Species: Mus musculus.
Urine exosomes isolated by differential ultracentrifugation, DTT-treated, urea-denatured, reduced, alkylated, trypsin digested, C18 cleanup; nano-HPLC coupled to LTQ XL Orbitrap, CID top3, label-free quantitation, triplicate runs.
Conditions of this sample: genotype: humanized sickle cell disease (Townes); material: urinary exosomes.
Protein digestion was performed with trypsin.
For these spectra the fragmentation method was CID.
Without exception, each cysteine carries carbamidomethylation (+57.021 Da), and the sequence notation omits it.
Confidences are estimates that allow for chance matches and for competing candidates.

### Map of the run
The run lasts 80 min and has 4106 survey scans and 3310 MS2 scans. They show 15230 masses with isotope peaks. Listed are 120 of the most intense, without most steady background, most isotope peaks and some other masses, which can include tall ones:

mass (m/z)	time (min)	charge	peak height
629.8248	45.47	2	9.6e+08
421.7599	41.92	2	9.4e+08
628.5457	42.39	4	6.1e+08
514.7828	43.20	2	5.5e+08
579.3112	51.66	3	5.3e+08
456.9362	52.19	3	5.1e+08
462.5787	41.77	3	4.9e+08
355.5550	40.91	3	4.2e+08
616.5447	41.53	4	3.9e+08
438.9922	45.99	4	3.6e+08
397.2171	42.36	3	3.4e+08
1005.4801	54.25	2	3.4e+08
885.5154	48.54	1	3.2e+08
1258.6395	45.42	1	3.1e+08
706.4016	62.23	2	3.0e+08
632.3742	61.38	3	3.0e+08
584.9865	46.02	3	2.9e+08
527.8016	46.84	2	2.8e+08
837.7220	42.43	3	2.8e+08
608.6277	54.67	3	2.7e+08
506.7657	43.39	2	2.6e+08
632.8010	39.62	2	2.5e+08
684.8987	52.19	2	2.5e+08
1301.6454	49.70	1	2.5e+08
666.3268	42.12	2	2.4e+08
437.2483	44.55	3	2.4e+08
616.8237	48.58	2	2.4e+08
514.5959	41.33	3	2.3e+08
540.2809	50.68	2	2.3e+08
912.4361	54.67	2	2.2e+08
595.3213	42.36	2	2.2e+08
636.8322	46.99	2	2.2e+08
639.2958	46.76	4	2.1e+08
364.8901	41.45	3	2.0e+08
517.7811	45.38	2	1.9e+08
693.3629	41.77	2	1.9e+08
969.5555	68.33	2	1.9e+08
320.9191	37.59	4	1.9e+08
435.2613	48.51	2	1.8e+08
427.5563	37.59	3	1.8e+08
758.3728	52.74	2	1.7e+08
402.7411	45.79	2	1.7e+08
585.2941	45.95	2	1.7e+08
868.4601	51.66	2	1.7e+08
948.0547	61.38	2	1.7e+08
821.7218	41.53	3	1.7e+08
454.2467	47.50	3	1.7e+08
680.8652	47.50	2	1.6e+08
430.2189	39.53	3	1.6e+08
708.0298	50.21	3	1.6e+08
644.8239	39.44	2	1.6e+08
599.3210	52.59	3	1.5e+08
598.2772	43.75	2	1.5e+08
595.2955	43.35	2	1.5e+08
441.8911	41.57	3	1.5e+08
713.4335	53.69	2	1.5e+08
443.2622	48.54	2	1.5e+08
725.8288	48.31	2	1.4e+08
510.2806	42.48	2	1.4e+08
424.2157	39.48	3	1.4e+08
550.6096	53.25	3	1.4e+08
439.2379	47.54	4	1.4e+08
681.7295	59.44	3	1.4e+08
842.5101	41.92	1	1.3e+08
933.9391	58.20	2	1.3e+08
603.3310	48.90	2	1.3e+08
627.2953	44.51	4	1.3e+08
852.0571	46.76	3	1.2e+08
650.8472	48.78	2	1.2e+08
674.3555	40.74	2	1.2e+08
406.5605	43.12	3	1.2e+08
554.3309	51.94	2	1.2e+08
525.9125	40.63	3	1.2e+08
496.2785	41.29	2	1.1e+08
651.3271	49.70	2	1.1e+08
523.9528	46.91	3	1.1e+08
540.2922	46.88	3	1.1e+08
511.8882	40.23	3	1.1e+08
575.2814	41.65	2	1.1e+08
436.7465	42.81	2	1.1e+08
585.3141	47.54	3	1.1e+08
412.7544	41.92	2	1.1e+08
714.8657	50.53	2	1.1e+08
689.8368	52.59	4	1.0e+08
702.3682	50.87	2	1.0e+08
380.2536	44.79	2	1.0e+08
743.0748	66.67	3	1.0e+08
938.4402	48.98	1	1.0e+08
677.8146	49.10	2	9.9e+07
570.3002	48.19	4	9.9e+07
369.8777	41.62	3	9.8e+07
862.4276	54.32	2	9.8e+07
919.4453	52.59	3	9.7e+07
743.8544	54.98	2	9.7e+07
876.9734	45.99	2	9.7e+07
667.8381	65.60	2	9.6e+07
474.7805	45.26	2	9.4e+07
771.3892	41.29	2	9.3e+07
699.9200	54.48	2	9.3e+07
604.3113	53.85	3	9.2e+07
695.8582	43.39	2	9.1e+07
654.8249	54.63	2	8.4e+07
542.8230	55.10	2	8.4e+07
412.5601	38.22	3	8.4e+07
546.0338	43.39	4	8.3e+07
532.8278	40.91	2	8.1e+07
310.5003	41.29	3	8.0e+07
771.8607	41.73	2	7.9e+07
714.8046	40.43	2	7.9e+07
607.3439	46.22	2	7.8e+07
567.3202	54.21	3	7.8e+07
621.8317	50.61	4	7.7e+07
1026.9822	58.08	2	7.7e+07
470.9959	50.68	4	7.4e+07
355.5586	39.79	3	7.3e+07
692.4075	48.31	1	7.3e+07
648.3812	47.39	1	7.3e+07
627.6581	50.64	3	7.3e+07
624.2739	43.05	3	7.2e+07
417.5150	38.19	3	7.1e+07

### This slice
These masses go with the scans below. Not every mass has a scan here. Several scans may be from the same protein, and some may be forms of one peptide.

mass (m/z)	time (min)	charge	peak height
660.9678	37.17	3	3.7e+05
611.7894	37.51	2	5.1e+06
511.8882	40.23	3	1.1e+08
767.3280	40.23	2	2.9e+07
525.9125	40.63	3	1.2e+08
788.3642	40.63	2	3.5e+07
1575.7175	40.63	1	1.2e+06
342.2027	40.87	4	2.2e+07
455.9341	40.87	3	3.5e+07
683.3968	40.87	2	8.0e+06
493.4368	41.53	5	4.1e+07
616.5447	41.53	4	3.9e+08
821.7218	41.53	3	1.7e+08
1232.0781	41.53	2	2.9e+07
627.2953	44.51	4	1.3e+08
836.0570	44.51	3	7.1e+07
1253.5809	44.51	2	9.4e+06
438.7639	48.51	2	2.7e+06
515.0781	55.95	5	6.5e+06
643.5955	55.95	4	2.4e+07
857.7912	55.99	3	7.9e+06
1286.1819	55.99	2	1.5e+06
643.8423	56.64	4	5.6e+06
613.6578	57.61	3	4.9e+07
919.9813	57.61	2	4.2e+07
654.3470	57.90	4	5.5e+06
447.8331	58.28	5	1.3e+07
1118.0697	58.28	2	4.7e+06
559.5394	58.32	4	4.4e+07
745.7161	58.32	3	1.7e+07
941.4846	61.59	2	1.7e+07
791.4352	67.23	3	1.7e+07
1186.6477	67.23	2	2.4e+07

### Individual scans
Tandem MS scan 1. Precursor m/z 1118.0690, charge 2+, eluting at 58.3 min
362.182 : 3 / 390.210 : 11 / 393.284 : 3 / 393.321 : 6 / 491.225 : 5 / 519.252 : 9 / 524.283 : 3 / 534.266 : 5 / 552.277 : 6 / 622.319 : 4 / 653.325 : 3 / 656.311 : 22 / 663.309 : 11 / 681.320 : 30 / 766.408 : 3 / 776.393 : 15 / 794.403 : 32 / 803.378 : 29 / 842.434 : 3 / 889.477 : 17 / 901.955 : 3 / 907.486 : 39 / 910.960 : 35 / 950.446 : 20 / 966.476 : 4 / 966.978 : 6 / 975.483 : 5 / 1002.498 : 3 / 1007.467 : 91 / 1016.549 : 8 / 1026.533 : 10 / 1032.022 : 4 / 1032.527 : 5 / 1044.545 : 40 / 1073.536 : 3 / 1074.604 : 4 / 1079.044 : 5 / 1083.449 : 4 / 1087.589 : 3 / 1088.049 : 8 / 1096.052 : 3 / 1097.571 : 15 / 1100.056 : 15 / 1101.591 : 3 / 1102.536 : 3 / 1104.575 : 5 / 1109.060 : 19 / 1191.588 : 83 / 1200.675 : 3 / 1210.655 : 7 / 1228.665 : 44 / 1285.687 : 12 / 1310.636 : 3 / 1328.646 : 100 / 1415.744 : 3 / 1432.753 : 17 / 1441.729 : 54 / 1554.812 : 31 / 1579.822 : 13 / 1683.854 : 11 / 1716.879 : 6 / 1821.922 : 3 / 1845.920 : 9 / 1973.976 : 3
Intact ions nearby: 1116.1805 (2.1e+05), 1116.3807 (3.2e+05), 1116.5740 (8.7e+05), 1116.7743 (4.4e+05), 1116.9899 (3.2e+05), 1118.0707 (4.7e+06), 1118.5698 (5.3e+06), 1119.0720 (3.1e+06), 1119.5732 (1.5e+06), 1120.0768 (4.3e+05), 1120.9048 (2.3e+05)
Fragment ions: 390.210 = y_3; 519.252 = y_4; 524.283 = a_5; 534.266 = b_5-H2O; 552.277 = b_5; 653.325 = a_6; 656.311 = y_5; 663.309 = b_6-H2O; 681.320 = b_6; 766.408 = a_7; 776.393 = b_7-H2O; 794.403 = b_7; 803.378 = y_6; 842.434 = y_14++; 889.477 = b_8-H2O; 901.955 = y_15-H2O++; 907.486 = b_8; 910.960 = y_15++; 950.446 = y_7; 966.476 = y_16-H2O++; 966.978 = y_16-NH3++; 975.483 = y_16++; 1007.467 = y_8; 1016.549 = a_9; 1026.533 = b_9-H2O; 1032.022 = y_17++; 1032.527 = y_17++ isotope; 1044.545 = b_9; 1073.536 = y_18-H2O++; 1097.571 = b_10-H2O; 1102.536 = y_9-H2O; 1109.060 = prec-H2O++; 1191.588 = y_10; 1200.675 = a_11; 1210.655 = b_11-H2O; 1228.665 = b_11; 1285.687 = b_12; 1310.636 = y_11-H2O; 1328.646 = y_11; 1432.753 = b_13; 1441.729 = y_12; 1554.812 = y_13; 1579.822 = b_14; 1683.854 = y_14; 1716.879 = b_15; 1845.920 = b_16; 1973.976 = b_17
Interpretation: ATIEHEILHALGFFHEQSR (secure)
From: Meprin A subunit alpha (Mep1a, P28825)

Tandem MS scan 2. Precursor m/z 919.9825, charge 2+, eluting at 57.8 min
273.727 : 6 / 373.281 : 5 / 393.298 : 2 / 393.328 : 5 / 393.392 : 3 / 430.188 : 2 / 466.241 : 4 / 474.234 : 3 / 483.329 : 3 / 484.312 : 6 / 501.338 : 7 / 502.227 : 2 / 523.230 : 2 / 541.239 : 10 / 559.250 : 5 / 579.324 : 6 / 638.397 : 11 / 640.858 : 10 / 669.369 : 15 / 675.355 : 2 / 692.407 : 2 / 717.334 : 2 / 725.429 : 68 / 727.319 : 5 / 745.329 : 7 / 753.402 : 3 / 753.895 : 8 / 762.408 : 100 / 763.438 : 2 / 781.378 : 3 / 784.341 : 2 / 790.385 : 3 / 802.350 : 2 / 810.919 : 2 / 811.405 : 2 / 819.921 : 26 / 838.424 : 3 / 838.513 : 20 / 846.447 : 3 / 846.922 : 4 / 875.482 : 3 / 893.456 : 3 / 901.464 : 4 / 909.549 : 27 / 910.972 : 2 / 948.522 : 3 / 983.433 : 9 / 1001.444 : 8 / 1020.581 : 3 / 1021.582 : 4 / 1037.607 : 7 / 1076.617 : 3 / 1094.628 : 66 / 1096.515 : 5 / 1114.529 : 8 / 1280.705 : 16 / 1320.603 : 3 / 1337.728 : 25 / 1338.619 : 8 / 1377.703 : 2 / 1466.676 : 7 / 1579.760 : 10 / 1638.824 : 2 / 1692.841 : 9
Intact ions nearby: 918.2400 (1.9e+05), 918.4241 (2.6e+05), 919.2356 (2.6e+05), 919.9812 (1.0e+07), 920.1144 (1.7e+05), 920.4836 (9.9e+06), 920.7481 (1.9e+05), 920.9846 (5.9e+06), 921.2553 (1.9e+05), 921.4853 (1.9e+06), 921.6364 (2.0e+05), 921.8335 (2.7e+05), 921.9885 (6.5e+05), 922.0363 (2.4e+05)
Fragment ions: 373.281 = y_3; 430.188 = internal WGW; 466.241 = internal ISHQ; 474.234 = a_4; 483.329 = y_4-H2O; 484.312 = y_4-NH3; 501.338 = y_4; 502.227 = b_4; 541.239 = b_5-H2O; 559.250 = b_5; 638.397 = y_5; 640.858 = y_11++; 669.369 = y_12++; 717.334 = a_6; 725.429 = y_6; 727.319 = b_6-H2O; 745.329 = b_6; 753.402 = y_13-H2O++; 753.895 = y_13-NH3++; 762.408 = y_13++; 781.378 = b_14-H2O++; 784.341 = b_7-H2O; 790.385 = b_14++; 802.350 = b_7; 810.919 = y_14-H2O++; 811.405 = y_14-NH3++; 819.921 = y_14++; 838.513 = y_7; 846.922 = b_15++; 909.549 = y_8; 910.972 = prec-H2O++; 983.433 = b_9-H2O; 1001.444 = b_9; 1020.581 = y_9-NH3; 1021.582 = y_9-NH3 isotope; 1037.607 = y_9; 1076.617 = y_10-H2O; 1094.628 = y_10; 1096.515 = b_10-H2O; 1114.529 = b_10; 1280.705 = y_11; 1320.603 = b_12-H2O; 1337.728 = y_12; 1338.619 = b_12; 1466.676 = b_13; 1579.760 = b_14; 1638.824 = y_14; 1692.841 = b_15
Interpretation: SLDWGWGQAISHQLLK (secure)
From: Meprin A subunit alpha (Mep1a, P28825)

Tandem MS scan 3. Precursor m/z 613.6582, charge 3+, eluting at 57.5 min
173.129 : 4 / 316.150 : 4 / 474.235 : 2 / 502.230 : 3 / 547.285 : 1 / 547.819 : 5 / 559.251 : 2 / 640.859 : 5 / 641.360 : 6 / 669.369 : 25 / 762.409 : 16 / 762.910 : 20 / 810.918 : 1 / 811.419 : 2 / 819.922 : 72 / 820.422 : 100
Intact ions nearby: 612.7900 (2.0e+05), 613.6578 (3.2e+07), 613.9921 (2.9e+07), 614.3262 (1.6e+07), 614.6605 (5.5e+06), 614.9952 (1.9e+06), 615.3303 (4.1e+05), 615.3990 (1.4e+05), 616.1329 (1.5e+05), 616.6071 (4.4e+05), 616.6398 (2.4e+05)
The same neutral mass as scan 2, in a different charge state and at about the same time. The peaks in common include scan 2's b_4, b_5, y_11++, y_12++, y_13++ and y_14++.
Fragment ions: 173.129 = a_2; 316.150 = b_3; 474.235 = a_4; 502.230 = b_4; 547.819 = y_10++; 559.251 = b_5; 640.859 = y_11++; 641.360 = y_11++ isotope; 669.369 = y_12++; 762.409 = y_13++; 762.910 = y_13++ isotope; 810.918 = y_14-H2O++; 811.419 = y_14-H2O++ isotope; 819.922 = y_14++; 820.422 = y_14++ isotope
Interpretation: SLDWGWGQAISHQLLK (probable)
From: Meprin A subunit alpha (Mep1a, P28825)

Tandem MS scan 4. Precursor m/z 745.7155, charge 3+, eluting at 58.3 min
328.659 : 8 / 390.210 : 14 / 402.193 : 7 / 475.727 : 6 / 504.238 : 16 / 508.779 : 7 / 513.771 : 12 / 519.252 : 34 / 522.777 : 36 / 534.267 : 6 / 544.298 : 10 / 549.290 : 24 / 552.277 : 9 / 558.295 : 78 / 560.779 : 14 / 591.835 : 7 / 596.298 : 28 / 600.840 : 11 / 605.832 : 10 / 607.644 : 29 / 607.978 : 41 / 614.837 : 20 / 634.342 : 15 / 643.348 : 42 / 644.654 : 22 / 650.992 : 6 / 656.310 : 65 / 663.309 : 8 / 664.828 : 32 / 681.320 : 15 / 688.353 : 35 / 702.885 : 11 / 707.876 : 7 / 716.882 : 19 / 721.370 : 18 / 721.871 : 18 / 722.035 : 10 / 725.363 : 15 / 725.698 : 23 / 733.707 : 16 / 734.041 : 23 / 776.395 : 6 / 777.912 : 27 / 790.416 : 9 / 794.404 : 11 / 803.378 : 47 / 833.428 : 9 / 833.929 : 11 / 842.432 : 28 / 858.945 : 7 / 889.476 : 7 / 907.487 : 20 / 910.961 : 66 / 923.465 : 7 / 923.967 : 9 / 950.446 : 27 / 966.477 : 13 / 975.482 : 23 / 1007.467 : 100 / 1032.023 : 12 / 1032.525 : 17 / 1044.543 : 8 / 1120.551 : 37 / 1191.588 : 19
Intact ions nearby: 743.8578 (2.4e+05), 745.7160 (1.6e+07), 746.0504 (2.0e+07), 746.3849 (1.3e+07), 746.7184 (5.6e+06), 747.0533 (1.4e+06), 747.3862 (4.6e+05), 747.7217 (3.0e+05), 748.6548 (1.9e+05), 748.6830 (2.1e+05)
The same neutral mass as scan 1, in a different charge state and at about the same time. Shared peaks include that scan's y_6, y_7, y_8, y_10, y_14++, y_15++, y_16++ and y_17++.
Fragment ions: 328.659 = y_5++; 390.210 = y_3; 402.193 = y_6++; 475.727 = y_7++; 504.238 = y_8++; 513.771 = b_9-H2O++; 519.252 = y_4; 522.777 = b_9++; 534.267 = b_5-H2O; 549.290 = b_10-H2O++; 552.277 = b_5; 558.295 = b_10++; 560.779 = y_9++; 596.298 = y_10++; 605.832 = b_11-H2O++; 614.837 = b_11++; 634.342 = b_12-H2O++; 643.348 = b_12++; 656.310 = y_5; 663.309 = b_6-H2O; 664.828 = y_11++; 681.320 = b_6; 688.353 = y_17+++; 707.876 = b_13-H2O++; 716.882 = b_13++; 721.370 = y_12++; 721.871 = y_12++ isotope; 722.035 = y_18+++; 776.395 = b_7-H2O; 777.912 = y_13++; 790.416 = b_14++; 794.404 = b_7; 803.378 = y_6; 833.428 = y_14-H2O++; 833.929 = y_14-H2O++ isotope; 842.432 = y_14++; 858.945 = b_15++; 889.476 = b_8-H2O; 907.487 = b_8; 910.961 = y_15++; 923.465 = b_16++; 923.967 = b_16++ isotope; 950.446 = y_7; 966.477 = y_16-H2O++; 975.482 = y_16++; 1007.467 = y_8; 1032.023 = y_17++; 1032.525 = y_17++ isotope; 1044.543 = b_9; 1120.551 = y_9; 1191.588 = y_10
Interpretation: ATIEHEILHALGFFHEQSR (secure)
From: Meprin A subunit alpha (Mep1a, P28825)

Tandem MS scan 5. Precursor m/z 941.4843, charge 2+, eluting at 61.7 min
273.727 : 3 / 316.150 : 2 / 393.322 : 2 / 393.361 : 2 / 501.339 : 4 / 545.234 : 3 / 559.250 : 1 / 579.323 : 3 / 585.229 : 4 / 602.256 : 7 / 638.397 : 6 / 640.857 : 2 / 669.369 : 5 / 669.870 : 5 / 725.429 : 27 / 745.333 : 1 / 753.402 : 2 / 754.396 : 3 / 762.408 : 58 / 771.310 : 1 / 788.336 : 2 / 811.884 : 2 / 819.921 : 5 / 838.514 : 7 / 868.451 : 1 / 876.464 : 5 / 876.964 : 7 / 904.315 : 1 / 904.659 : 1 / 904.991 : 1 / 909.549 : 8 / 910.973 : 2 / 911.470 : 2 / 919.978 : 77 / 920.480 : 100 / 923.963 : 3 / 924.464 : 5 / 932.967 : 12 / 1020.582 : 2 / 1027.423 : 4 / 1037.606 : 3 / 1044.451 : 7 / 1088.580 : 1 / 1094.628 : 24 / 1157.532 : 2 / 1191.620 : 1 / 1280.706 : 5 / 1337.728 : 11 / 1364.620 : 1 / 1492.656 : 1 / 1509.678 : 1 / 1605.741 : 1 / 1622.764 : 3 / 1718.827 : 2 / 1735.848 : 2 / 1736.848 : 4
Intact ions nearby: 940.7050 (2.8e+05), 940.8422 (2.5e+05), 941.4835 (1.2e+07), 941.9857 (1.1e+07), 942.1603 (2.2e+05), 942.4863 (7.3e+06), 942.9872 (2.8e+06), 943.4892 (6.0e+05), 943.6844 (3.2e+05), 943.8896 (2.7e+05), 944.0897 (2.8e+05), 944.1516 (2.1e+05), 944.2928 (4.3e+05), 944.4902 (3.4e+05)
Fragment ions: 501.339 = y_4; 545.234 = b_4; 602.256 = b_5; 638.397 = y_5; 640.857 = y_11++; 669.369 = y_12++; 669.870 = y_12++ isotope; 725.429 = y_6; 753.402 = y_13-H2O++; 762.408 = y_13++; 788.336 = b_6; 811.884 = b_14++; 819.921 = y_14++; 838.514 = y_7; 876.464 = y_15++; 876.964 = y_15++ isotope; 909.549 = y_8; 932.967 = prec-NH3++; 1020.582 = y_9-NH3; 1027.423 = b_9-NH3; 1037.606 = y_9; 1044.451 = b_9; 1094.628 = y_10; 1157.532 = b_10; 1280.706 = y_11; 1337.728 = y_12; 1492.656 = b_13-NH3; 1509.678 = b_13; 1605.741 = b_14-NH3; 1622.764 = b_14; 1718.827 = b_15-NH3; 1735.848 = b_15; 1736.848 = b_15 isotope
Interpretation: (carb)-SLDWGWGQAISHQLLK (uncertain)
From: Meprin A subunit alpha (Mep1a, P28825), if the peptide is right

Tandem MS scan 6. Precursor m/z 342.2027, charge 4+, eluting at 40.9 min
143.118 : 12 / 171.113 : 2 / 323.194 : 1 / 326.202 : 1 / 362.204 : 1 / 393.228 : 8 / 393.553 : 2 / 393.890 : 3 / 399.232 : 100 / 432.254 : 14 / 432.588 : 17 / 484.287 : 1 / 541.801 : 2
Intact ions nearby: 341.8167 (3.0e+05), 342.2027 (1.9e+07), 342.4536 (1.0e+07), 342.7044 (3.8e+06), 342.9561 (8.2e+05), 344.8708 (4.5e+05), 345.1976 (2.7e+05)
Fragment ions: 143.118 = a_2; 171.113 = b_2; 323.194 = y_8+++; 362.204 = y_3; 432.254 = y_11+++; 432.588 = y_11+++ isotope; 484.287 = y_8++; 541.801 = y_9++
Interpretation: AVLDKLHNLNTK (probable)
From: Pancreatic alpha-amylase 2a5 (Amy2a5, P00688)

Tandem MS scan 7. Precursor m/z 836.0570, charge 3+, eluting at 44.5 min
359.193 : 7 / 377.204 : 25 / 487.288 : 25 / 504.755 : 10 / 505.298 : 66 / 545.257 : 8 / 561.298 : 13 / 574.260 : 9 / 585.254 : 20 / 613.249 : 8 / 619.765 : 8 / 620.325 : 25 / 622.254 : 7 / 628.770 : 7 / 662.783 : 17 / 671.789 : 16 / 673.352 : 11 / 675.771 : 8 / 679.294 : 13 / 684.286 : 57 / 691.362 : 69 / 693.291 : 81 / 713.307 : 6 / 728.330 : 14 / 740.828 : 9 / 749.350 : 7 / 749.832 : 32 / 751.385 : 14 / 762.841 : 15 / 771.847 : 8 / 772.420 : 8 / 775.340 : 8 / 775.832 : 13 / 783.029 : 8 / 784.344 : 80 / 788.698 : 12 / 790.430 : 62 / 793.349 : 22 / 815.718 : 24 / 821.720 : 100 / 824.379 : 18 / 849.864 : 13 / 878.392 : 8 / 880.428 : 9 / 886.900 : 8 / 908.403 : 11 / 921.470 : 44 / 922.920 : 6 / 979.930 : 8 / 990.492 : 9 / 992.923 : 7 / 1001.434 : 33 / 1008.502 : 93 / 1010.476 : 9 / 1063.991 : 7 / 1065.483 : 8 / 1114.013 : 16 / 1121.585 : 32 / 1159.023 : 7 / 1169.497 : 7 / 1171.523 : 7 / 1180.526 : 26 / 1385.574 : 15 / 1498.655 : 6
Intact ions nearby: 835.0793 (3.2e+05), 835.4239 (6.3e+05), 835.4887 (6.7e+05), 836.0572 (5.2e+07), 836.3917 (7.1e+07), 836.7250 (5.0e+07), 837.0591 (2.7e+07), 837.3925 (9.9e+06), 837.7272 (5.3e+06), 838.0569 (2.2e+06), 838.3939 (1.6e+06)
Fragment ions: 359.193 = y_3-H2O; 377.204 = y_3; 487.288 = y_4-H2O; 504.755 = y_9++; 505.298 = y_4; 561.298 = y_10++; 585.254 = b_9++; 619.765 = b_10-H2O++; 620.325 = y_5; 628.770 = b_10++; 673.352 = y_6-H2O; 684.286 = b_11-H2O++; 691.362 = y_6; 693.291 = b_11++; 740.828 = b_12-H2O++; 749.350 = y_13++; 749.832 = b_12++; 751.385 = b_6; 772.420 = y_7-H2O; 784.344 = b_13-H2O++; 788.698 = y_20+++; 790.430 = y_7; 793.349 = b_13++; 849.864 = b_14-H2O++; 878.392 = y_15++; 880.428 = b_7; 908.403 = b_15++; 921.470 = y_8; 990.492 = y_9-H2O; 992.923 = b_17-NH3++; 1001.434 = b_17++; 1008.502 = y_9; 1065.483 = b_18++; 1114.013 = y_19++; 1121.585 = y_10; 1169.497 = b_9; 1171.523 = b_20-H2O++; 1180.526 = b_20++; 1385.574 = b_11; 1498.655 = b_12
Interpretation: (carb)-VHTVRDEECSELSMVADKTEK (probable)
From: Major urinary protein 17 (Mup17, B5X0G2)

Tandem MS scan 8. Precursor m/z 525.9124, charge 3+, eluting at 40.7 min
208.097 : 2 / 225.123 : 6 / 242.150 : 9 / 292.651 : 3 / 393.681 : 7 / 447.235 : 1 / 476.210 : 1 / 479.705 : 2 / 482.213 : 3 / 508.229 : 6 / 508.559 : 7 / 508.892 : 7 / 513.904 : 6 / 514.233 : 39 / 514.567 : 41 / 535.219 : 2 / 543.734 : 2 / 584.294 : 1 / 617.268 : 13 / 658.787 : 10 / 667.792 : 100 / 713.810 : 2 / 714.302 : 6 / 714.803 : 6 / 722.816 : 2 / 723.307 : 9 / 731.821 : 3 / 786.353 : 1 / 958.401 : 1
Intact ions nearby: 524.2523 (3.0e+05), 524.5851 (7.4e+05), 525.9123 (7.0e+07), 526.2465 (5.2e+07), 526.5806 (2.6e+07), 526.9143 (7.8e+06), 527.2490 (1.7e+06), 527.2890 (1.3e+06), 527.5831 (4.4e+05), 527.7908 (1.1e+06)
Fragment ions: 225.123 = b_2-NH3; 242.150 = b_2; 292.651 = y_4++; 393.681 = y_6++; 447.235 = y_3; 479.705 = y_8++; 535.219 = y_9-NH3++; 543.734 = y_9++; 584.294 = y_4; 617.268 = y_10++; 658.787 = y_11-H2O++; 667.792 = y_11++; 722.816 = y_12-H2O++; 723.307 = y_12-NH3++; 731.821 = y_12++; 786.353 = y_6; 958.401 = y_8
Interpretation: IQTFQGDSDHNWK (secure)
From: Meprin A subunit alpha (Mep1a, P28825)

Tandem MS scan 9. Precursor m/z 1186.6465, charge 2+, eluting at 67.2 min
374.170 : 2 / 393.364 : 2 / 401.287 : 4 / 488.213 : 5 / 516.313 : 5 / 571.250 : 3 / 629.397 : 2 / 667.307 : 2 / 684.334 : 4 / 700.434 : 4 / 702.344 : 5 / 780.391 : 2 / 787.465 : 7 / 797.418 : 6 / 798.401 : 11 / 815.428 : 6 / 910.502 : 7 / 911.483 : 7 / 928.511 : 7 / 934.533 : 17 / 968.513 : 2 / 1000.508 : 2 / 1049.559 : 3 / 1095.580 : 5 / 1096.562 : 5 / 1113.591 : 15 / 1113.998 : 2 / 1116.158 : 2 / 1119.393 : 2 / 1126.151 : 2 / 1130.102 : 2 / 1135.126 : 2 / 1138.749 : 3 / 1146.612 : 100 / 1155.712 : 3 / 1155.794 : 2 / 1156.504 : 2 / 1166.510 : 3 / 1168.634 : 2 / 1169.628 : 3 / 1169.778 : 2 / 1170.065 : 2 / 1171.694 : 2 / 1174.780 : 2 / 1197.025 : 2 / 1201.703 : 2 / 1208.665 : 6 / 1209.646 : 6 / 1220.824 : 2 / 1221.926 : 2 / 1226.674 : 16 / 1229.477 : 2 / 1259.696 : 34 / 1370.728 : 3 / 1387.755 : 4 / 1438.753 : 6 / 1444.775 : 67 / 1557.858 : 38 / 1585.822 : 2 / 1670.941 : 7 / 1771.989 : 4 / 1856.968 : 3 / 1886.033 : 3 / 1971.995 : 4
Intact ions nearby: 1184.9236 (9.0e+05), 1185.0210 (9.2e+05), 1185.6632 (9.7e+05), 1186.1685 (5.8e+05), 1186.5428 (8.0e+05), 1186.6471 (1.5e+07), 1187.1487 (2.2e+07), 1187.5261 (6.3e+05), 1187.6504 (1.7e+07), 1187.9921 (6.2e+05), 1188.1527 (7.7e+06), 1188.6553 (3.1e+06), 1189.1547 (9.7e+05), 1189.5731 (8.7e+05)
Fragment ions: 374.170 = internal PEF; 401.287 = y_3; 488.213 = internal PEFN; 516.313 = y_4; 629.397 = y_5; 684.334 = b_6-H2O; 700.434 = y_6; 702.344 = b_6; 787.465 = y_7; 797.418 = b_7-H2O; 798.401 = b_7-NH3; 815.428 = b_7; 910.502 = b_8-H2O; 911.483 = b_8-NH3; 928.511 = b_8; 934.533 = y_8; 968.513 = b_9-NH3; 1049.559 = y_9; 1095.580 = b_10-H2O; 1096.562 = b_10-NH3; 1113.591 = b_10; 1130.102 = y_20++; 1146.612 = y_10; 1208.665 = b_11-H2O; 1209.646 = b_11-NH3; 1226.674 = b_11; 1259.696 = y_11; 1370.728 = y_12-NH3; 1387.755 = y_12; 1438.753 = b_13; 1444.775 = y_13; 1557.858 = y_14; 1585.822 = b_14; 1670.941 = y_15; 1771.989 = y_16; 1856.968 = b_17; 1886.033 = y_17; 1971.995 = b_18
Interpretation: IPEFNTIIGQLPDFSAIDLIR (secure)
From: Meprin A subunit alpha (Mep1a, P28825)

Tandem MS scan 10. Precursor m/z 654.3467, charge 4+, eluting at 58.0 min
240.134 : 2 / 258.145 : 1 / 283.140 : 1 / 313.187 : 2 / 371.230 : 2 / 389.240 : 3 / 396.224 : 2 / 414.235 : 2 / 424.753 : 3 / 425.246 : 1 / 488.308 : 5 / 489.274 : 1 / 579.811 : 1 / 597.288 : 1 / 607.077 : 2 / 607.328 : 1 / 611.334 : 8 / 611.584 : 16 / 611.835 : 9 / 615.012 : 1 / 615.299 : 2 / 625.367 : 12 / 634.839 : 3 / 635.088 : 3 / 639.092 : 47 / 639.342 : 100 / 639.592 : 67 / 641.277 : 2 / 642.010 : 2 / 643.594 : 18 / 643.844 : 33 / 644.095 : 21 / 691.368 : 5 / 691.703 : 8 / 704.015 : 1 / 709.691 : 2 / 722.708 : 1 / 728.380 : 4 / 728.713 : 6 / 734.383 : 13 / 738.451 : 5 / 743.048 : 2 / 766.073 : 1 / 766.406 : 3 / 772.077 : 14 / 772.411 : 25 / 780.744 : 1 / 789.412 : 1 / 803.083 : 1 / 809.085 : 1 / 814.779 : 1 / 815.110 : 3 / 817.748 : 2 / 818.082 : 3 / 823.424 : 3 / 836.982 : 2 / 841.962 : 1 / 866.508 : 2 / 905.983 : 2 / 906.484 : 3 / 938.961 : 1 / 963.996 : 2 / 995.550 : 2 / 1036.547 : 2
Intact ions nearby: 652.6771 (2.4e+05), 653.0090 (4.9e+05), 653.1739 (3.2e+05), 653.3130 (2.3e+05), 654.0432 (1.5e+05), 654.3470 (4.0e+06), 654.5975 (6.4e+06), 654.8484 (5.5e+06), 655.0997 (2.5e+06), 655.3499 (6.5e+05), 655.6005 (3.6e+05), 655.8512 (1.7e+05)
Fragment ions: 258.145 = y_2-H2O; 283.140 = b_2-H2O; 313.187 = y_5++; 371.230 = y_3-H2O; 389.240 = y_3; 396.224 = b_3-H2O; 414.235 = b_3; 424.753 = y_7-H2O++; 425.246 = y_7-NH3++; 488.308 = y_4; 489.274 = y_8-H2O++; 611.334 = y_20++++; 611.584 = y_20++++ isotope; 611.835 = y_20++++ 2nd isotope; 615.012 = y_15+++; 625.367 = y_5; 641.277 = b_5-NH3; 691.368 = y_17+++; 691.703 = y_17+++ isotope; 709.691 = b_17+++; 734.383 = y_18+++; 738.451 = y_6; 772.077 = y_19+++; 772.411 = y_19+++ isotope; 814.779 = y_20+++; 815.110 = y_20+++ isotope; 823.424 = b_20+++; 866.508 = y_7; 938.961 = b_15++; 995.550 = y_8; 1036.547 = y_17++
Interpretation: (carb)-EKIEDNGNFRLFLEQIHVLEK (favoured)
From: Major urinary protein 2 (Mup2, P11589), if the peptide is right

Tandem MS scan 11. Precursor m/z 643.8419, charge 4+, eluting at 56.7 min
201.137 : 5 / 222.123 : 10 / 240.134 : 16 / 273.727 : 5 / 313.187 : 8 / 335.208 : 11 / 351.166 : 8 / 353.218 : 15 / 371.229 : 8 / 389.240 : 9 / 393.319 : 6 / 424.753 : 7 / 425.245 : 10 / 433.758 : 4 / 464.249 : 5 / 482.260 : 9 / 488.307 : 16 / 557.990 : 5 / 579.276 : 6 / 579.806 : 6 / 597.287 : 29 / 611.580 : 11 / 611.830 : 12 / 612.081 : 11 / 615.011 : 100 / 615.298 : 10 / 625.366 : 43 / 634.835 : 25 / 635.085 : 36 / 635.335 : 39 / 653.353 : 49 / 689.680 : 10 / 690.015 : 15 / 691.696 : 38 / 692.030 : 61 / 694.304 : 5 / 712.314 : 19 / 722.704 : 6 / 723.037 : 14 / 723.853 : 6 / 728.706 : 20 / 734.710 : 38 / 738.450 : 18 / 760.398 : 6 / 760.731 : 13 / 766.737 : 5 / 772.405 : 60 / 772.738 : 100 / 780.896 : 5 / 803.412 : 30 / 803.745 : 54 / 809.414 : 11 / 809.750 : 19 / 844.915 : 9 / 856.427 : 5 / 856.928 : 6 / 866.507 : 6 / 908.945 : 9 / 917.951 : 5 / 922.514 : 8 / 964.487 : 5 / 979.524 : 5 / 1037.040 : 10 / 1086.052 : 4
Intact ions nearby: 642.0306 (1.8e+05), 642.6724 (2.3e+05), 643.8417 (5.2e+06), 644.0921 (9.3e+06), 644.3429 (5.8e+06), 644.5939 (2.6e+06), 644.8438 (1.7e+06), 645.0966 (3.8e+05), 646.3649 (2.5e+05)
Fragment ions: 240.134 = b_2-H2O; 313.187 = y_5++; 353.218 = b_3-H2O; 371.229 = b_3; 389.240 = y_3; 424.753 = y_7-H2O++; 425.245 = y_7-NH3++; 433.758 = y_7++; 482.260 = b_4-H2O; 488.307 = y_4; 557.990 = y_13+++; 597.287 = b_5-H2O; 611.580 = y_20++++; 611.830 = y_20++++ isotope; 612.081 = y_20++++ 2nd isotope; 615.011 = y_15+++; 615.298 = b_5; 625.366 = y_5; 653.353 = y_16+++; 691.696 = y_17+++; 692.030 = y_17+++ isotope; 712.314 = b_6-H2O; 723.853 = b_12-H2O++; 728.706 = b_18+++; 734.710 = y_18+++; 738.450 = y_6; 772.405 = y_19+++; 772.738 = y_19+++ isotope; 809.414 = b_20+++; 809.750 = b_20+++ isotope; 844.915 = b_14-H2O++; 866.507 = y_7; 908.945 = b_15-H2O++; 917.951 = b_15++; 979.524 = y_16++; 1037.040 = y_17++
Interpretation: EKIEDN(deam)GNFRLFLEQIHVLEK (favoured); or EKIEDNGN(deam)FRLFLEQIHVLEK (outside chance)
From: Major urinary protein 2 (Mup2, P11589)

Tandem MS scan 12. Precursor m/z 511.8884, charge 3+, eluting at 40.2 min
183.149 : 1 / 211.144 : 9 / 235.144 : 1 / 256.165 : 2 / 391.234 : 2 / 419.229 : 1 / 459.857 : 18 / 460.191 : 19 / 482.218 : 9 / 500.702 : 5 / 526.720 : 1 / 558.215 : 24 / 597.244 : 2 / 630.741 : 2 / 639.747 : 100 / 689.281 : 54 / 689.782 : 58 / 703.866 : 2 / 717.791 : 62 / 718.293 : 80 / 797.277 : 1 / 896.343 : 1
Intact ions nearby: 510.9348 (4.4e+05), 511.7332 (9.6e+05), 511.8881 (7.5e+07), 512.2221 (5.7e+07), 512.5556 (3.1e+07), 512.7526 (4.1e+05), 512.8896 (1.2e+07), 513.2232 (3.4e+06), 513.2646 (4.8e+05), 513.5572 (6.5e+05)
Fragment ions: 256.165 = b_3; 391.234 = a_4; 419.229 = b_4; 459.857 = y_10+++; 460.191 = y_10+++ isotope; 482.218 = y_3; 500.702 = y_7++; 526.720 = b_9++; 558.215 = y_8++; 597.244 = y_4; 630.741 = y_9-H2O++; 639.747 = y_9++; 689.281 = y_10++; 689.782 = y_10++ isotope; 717.791 = y_11++; 718.293 = y_11++ isotope
Interpretation: VGVYDKDCDCFR (secure)
From: Meprin A subunit alpha (Mep1a, P28825)

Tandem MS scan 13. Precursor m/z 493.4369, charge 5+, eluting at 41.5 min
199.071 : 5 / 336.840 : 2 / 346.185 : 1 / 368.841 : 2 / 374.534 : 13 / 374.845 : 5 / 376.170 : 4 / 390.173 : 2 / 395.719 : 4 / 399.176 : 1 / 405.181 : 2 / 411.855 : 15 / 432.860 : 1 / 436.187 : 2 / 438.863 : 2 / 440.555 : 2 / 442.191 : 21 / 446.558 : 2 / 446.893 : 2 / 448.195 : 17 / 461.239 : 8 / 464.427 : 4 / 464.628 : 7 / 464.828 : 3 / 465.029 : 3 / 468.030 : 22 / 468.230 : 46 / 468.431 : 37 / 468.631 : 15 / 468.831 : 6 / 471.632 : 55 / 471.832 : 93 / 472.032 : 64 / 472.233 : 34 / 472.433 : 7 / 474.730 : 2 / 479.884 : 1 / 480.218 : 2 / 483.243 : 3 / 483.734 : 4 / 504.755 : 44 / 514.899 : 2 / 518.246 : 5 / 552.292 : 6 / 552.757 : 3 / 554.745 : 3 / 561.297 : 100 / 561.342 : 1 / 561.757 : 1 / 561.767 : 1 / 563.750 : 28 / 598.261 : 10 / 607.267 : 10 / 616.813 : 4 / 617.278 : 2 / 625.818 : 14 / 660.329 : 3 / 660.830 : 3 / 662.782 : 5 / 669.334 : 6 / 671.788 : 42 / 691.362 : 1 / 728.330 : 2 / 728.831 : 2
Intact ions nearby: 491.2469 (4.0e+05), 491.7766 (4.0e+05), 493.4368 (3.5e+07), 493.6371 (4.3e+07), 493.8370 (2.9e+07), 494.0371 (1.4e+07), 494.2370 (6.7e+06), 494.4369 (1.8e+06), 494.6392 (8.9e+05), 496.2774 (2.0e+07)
Compared with scan 7, this peptide measures about 43.00 Da lighter. The peaks in common include that scan's y_6, y_9++ and y_10++. Shifted by that mass, divided by the ion's charge: scan 7's b_9++ to 563.750, b_10++ to 607.267, b_11++ to 671.788, b_12++ to 728.330.
Fragment ions: 336.840 = y_9+++; 346.185 = y_6++; 374.534 = y_10+++; 376.170 = b_9+++; 395.719 = y_7++; 405.181 = b_10+++; 446.558 = y_12+++; 446.893 = y_12+++ isotope; 448.195 = b_11+++; 461.239 = y_8++; 474.730 = b_8-H2O++; 483.734 = b_8++; 504.755 = y_9++; 514.899 = b_13+++; 552.292 = y_10-H2O++; 554.745 = b_9-H2O++; 561.297 = y_10++; 563.750 = b_9++; 598.261 = b_10-H2O++; 607.267 = b_10++; 616.813 = y_11-H2O++; 625.818 = y_11++; 660.329 = y_12-H2O++; 660.830 = y_12-H2O++ isotope; 662.782 = b_11-H2O++; 669.334 = y_12++; 671.788 = b_11++; 691.362 = y_6; 728.330 = b_12++; 728.831 = b_12++ isotope
Interpretation: VHTVRDEECSELSMVADKTEK (probable)
From: Major urinary protein 17 (Mup17, B5X0G2)

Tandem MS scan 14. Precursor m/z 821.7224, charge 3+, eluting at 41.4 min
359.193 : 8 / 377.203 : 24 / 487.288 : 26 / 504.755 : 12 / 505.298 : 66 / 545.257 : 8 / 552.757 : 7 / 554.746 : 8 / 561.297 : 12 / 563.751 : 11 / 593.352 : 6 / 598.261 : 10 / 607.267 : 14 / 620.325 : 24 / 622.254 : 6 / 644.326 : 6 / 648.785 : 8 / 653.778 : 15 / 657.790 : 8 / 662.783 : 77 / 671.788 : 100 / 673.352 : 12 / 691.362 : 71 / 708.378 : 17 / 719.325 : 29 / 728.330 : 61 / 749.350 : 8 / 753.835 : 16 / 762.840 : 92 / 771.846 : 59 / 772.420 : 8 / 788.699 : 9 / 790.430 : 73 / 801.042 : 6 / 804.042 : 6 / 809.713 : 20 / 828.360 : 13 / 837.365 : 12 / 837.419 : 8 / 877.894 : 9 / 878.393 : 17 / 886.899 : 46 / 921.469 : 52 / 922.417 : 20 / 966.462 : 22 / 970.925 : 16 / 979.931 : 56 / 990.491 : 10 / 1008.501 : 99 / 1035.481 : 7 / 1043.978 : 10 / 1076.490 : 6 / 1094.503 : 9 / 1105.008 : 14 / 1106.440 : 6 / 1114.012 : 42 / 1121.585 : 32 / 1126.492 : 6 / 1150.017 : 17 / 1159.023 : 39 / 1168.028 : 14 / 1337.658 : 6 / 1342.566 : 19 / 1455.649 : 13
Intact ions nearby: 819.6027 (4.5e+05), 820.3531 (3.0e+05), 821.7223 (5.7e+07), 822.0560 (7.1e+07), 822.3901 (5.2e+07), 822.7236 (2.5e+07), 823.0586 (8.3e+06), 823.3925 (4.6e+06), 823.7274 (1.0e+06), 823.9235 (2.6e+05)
The same neutral mass as scan 13, at another charge and at about the same time. Shared peaks include that scan's b_9++, b_10++, b_11++, b_12++, y_6, y_9++ and y_10++.
Fragment ions: 359.193 = y_3-H2O; 377.203 = y_3; 487.288 = y_4-H2O; 504.755 = y_9++; 505.298 = y_4; 554.746 = b_9-H2O++; 561.297 = y_10++; 563.751 = b_9++; 593.352 = b_5; 598.261 = b_10-H2O++; 607.267 = b_10++; 620.325 = y_5; 662.783 = b_11-H2O++; 671.788 = b_11++; 673.352 = y_6-H2O; 691.362 = y_6; 708.378 = b_6; 719.325 = b_12-H2O++; 728.330 = b_12++; 749.350 = y_13++; 762.840 = b_13-H2O++; 771.846 = b_13++; 772.420 = y_7-H2O; 788.699 = y_20+++; 790.430 = y_7; 828.360 = b_14-H2O++; 837.365 = b_14++; 837.419 = b_7; 877.894 = b_15-H2O++; 878.393 = y_15++; 886.899 = b_15++; 921.469 = y_8; 922.417 = b_16++; 966.462 = b_8; 970.925 = b_17-H2O++; 979.931 = b_17++; 990.491 = y_9-H2O; 1008.501 = y_9; 1043.978 = b_18++; 1094.503 = b_19++; 1105.008 = y_19-H2O++; 1114.012 = y_19++; 1121.585 = y_10; 1126.492 = b_9; 1150.017 = b_20-H2O++; 1159.023 = b_20++; 1337.658 = y_12; 1342.566 = b_11; 1455.649 = b_12
Interpretation: VHTVRDEECSELSMVADKTEK (secure)
From: Major urinary protein 17 (Mup17, B5X0G2)

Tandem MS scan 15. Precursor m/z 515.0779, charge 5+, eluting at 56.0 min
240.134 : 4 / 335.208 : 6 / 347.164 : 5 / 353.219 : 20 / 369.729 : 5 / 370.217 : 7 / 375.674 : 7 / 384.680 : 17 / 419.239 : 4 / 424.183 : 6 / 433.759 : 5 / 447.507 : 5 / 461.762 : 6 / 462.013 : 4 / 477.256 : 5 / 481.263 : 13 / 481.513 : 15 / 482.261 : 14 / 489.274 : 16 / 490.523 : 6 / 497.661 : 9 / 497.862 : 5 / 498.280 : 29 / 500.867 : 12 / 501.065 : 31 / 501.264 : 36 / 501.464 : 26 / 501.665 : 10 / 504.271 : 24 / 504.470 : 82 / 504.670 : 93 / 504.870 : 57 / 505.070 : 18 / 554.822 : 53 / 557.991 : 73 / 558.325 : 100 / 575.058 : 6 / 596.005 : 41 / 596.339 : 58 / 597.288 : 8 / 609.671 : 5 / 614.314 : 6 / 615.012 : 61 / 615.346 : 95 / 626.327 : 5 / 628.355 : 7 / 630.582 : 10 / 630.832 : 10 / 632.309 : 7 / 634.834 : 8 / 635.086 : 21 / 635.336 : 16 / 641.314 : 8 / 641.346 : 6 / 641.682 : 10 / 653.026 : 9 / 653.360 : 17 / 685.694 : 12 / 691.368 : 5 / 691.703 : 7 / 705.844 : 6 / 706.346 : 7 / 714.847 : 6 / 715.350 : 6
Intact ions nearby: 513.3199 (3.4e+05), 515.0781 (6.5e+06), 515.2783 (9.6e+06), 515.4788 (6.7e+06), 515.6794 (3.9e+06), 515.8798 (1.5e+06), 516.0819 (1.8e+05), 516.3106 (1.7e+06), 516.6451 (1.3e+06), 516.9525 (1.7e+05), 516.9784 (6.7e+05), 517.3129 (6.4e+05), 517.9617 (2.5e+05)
Fragment ions: 240.134 = b_2-H2O; 353.219 = b_3-H2O; 369.729 = y_6++; 370.217 = y_9+++; 384.680 = b_7-H2O++; 419.239 = y_10+++; 433.759 = y_7++; 482.261 = b_4-H2O; 489.274 = y_8-H2O++; 498.280 = y_8++; 554.822 = y_9++; 557.991 = y_13+++; 558.325 = y_13+++ isotope; 596.005 = y_14+++; 596.339 = y_14+++ isotope; 597.288 = b_5-H2O; 615.012 = y_15+++; 615.346 = y_15+++ isotope; 628.355 = y_10++; 653.026 = y_16+++; 653.360 = y_16+++ isotope; 691.368 = y_17+++; 691.703 = y_17+++ isotope
Interpretation: EKIEDNGNFRLFLEQIHVLEK (secure)
From: Major urinary protein 2 (Mup2, P11589)

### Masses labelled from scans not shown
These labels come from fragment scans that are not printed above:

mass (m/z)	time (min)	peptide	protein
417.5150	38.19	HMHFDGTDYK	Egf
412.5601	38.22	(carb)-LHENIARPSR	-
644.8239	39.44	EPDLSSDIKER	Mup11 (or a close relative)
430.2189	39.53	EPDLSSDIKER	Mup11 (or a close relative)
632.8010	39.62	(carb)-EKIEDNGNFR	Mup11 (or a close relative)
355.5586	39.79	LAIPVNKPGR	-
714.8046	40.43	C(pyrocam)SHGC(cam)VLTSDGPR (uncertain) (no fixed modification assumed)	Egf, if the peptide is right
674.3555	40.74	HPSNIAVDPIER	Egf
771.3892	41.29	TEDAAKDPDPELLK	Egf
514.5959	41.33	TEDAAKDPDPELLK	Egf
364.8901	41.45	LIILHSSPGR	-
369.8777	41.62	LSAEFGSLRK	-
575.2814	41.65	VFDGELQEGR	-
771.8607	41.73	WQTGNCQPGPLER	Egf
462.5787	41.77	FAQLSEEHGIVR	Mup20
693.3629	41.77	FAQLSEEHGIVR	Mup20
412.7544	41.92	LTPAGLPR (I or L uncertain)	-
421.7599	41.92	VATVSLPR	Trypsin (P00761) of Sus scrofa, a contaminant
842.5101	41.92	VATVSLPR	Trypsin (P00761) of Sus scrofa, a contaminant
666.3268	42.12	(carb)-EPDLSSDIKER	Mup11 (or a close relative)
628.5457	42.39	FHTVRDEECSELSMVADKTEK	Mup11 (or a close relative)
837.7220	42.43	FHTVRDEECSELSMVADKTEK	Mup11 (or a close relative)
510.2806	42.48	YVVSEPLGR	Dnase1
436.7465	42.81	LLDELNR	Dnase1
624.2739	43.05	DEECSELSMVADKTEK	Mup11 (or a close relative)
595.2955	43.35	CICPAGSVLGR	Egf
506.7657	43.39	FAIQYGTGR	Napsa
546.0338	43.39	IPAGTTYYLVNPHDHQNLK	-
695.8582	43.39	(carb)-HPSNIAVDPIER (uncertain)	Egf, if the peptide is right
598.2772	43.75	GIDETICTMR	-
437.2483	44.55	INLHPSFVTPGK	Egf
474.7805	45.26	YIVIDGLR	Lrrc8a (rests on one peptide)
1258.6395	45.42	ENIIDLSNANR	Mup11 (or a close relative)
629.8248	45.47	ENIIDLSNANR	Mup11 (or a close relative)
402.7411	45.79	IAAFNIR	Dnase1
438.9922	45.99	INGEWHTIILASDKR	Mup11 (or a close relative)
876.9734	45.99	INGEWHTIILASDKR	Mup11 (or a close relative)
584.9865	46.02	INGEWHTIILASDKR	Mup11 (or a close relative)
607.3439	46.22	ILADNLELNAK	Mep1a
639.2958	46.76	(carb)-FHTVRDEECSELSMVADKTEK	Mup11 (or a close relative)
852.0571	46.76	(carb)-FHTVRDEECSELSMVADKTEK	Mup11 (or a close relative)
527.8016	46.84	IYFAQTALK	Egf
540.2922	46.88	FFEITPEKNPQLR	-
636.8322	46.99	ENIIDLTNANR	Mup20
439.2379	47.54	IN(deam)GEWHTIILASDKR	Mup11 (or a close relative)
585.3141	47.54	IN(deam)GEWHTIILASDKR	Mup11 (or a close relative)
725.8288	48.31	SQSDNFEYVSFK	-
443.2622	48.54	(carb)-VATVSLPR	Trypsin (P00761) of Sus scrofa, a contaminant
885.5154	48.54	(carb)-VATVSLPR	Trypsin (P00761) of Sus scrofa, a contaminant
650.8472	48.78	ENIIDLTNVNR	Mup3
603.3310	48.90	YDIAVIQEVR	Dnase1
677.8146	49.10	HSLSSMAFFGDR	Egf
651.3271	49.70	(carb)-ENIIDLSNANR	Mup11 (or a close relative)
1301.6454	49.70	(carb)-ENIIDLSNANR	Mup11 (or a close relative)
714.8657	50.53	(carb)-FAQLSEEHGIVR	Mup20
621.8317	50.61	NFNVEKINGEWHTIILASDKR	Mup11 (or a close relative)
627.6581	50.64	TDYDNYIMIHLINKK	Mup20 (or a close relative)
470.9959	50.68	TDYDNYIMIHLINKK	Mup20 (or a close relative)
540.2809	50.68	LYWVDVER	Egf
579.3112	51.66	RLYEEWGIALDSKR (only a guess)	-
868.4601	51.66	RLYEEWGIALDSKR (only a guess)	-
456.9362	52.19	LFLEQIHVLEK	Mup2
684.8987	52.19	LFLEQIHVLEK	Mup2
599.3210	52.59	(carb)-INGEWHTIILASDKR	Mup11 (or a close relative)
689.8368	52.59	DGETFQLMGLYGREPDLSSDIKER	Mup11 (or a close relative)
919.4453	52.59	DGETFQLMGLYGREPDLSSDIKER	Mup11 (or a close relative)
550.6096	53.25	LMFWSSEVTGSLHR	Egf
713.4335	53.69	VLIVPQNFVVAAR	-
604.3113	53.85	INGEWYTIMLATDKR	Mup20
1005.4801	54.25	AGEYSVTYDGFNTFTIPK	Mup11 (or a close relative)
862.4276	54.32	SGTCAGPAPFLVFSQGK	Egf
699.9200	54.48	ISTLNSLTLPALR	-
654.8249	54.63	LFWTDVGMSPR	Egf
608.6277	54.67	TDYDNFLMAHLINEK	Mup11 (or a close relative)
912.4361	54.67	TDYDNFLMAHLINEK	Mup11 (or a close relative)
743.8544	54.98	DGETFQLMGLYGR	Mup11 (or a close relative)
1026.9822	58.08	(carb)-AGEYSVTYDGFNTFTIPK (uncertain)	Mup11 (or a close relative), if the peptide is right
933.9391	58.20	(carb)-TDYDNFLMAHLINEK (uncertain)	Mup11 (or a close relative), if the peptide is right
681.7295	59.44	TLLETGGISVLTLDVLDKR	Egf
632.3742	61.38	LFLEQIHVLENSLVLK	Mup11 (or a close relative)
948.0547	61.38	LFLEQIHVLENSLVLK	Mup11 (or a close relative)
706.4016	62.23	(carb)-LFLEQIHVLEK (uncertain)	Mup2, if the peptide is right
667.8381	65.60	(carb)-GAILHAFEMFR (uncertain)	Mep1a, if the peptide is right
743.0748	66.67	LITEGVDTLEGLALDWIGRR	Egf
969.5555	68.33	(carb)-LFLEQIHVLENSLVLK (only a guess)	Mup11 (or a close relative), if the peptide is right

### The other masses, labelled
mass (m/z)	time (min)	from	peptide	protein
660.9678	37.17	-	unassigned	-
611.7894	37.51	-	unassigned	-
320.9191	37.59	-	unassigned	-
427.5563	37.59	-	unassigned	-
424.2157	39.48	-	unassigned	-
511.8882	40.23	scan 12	VGVYDKDCDCFR	Mep1a
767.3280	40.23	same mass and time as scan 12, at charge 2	VGVYDKDCDCFR	Mep1a
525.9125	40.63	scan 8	IQTFQGDSDHNWK	Mep1a
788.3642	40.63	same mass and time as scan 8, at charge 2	IQTFQGDSDHNWK	Mep1a
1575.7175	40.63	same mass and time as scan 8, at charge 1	IQTFQGDSDHNWK	Mep1a
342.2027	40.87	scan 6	AVLDKLHNLNTK	Amy2a5
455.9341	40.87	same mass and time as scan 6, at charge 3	AVLDKLHNLNTK	Amy2a5
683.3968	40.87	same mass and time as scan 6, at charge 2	AVLDKLHNLNTK	Amy2a5
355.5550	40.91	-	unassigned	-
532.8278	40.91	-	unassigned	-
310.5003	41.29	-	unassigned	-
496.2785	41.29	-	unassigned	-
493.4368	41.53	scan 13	VHTVRDEECSELSMVADKTEK	Mup17
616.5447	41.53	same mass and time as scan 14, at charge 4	VHTVRDEECSELSMVADKTEK	Mup17
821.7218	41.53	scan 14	VHTVRDEECSELSMVADKTEK	Mup17
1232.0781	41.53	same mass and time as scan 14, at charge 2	VHTVRDEECSELSMVADKTEK	Mup17
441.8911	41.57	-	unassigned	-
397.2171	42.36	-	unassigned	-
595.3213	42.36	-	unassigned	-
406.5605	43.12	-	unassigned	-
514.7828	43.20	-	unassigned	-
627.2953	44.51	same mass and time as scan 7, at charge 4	(carb)-VHTVRDEECSELSMVADKTEK	Mup17
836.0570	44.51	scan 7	(carb)-VHTVRDEECSELSMVADKTEK	Mup17
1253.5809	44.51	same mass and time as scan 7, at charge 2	(carb)-VHTVRDEECSELSMVADKTEK	Mup17
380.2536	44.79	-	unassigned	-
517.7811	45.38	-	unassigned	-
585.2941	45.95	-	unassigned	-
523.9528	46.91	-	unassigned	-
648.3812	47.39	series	probably a PEG-type polymer or detergent, one of a series with steps of C2H4O	-
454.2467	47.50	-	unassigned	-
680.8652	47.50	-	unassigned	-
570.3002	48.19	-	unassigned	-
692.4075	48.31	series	probably a PEG-type polymer or detergent, one of a series with steps of C2H4O	-
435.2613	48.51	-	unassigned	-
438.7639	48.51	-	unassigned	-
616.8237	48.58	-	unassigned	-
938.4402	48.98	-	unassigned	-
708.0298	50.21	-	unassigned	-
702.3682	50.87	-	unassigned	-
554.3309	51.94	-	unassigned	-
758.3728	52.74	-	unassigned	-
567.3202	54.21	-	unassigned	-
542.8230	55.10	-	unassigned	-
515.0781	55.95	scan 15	EKIEDNGNFRLFLEQIHVLEK	Mup2
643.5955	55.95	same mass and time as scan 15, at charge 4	EKIEDNGNFRLFLEQIHVLEK	Mup2
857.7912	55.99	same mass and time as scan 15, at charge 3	EKIEDNGNFRLFLEQIHVLEK	Mup2
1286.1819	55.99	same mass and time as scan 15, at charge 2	EKIEDNGNFRLFLEQIHVLEK	Mup2
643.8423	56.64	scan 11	EKIEDN(deam)GNFRLFLEQIHVLEK (site uncertain)	Mup2
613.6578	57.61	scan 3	SLDWGWGQAISHQLLK	Mep1a
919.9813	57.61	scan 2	SLDWGWGQAISHQLLK	Mep1a
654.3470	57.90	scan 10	(carb)-EKIEDNGNFRLFLEQIHVLEK (uncertain)	Mup2, if the peptide is right
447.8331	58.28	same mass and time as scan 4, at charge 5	ATIEHEILHALGFFHEQSR	Mep1a
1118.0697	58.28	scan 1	ATIEHEILHALGFFHEQSR	Mep1a
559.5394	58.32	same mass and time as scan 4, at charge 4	ATIEHEILHALGFFHEQSR	Mep1a
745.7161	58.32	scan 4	ATIEHEILHALGFFHEQSR	Mep1a
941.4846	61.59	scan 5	(carb)-SLDWGWGQAISHQLLK (only a guess)	Mep1a, if the peptide is right
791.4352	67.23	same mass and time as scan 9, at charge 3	IPEFNTIIGQLPDFSAIDLIR	Mep1a
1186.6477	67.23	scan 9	IPEFNTIIGQLPDFSAIDLIR	Mep1a

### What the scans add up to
- Scans 1, 2, 3, 4, 8, 9 and 12: 5 peptides of Meprin A subunit alpha (Mep1a, P28825). These scans cover residues 150-168, 231-251, 376-388 and 551-578 of its 747 residues. Scan 5 may belong here too.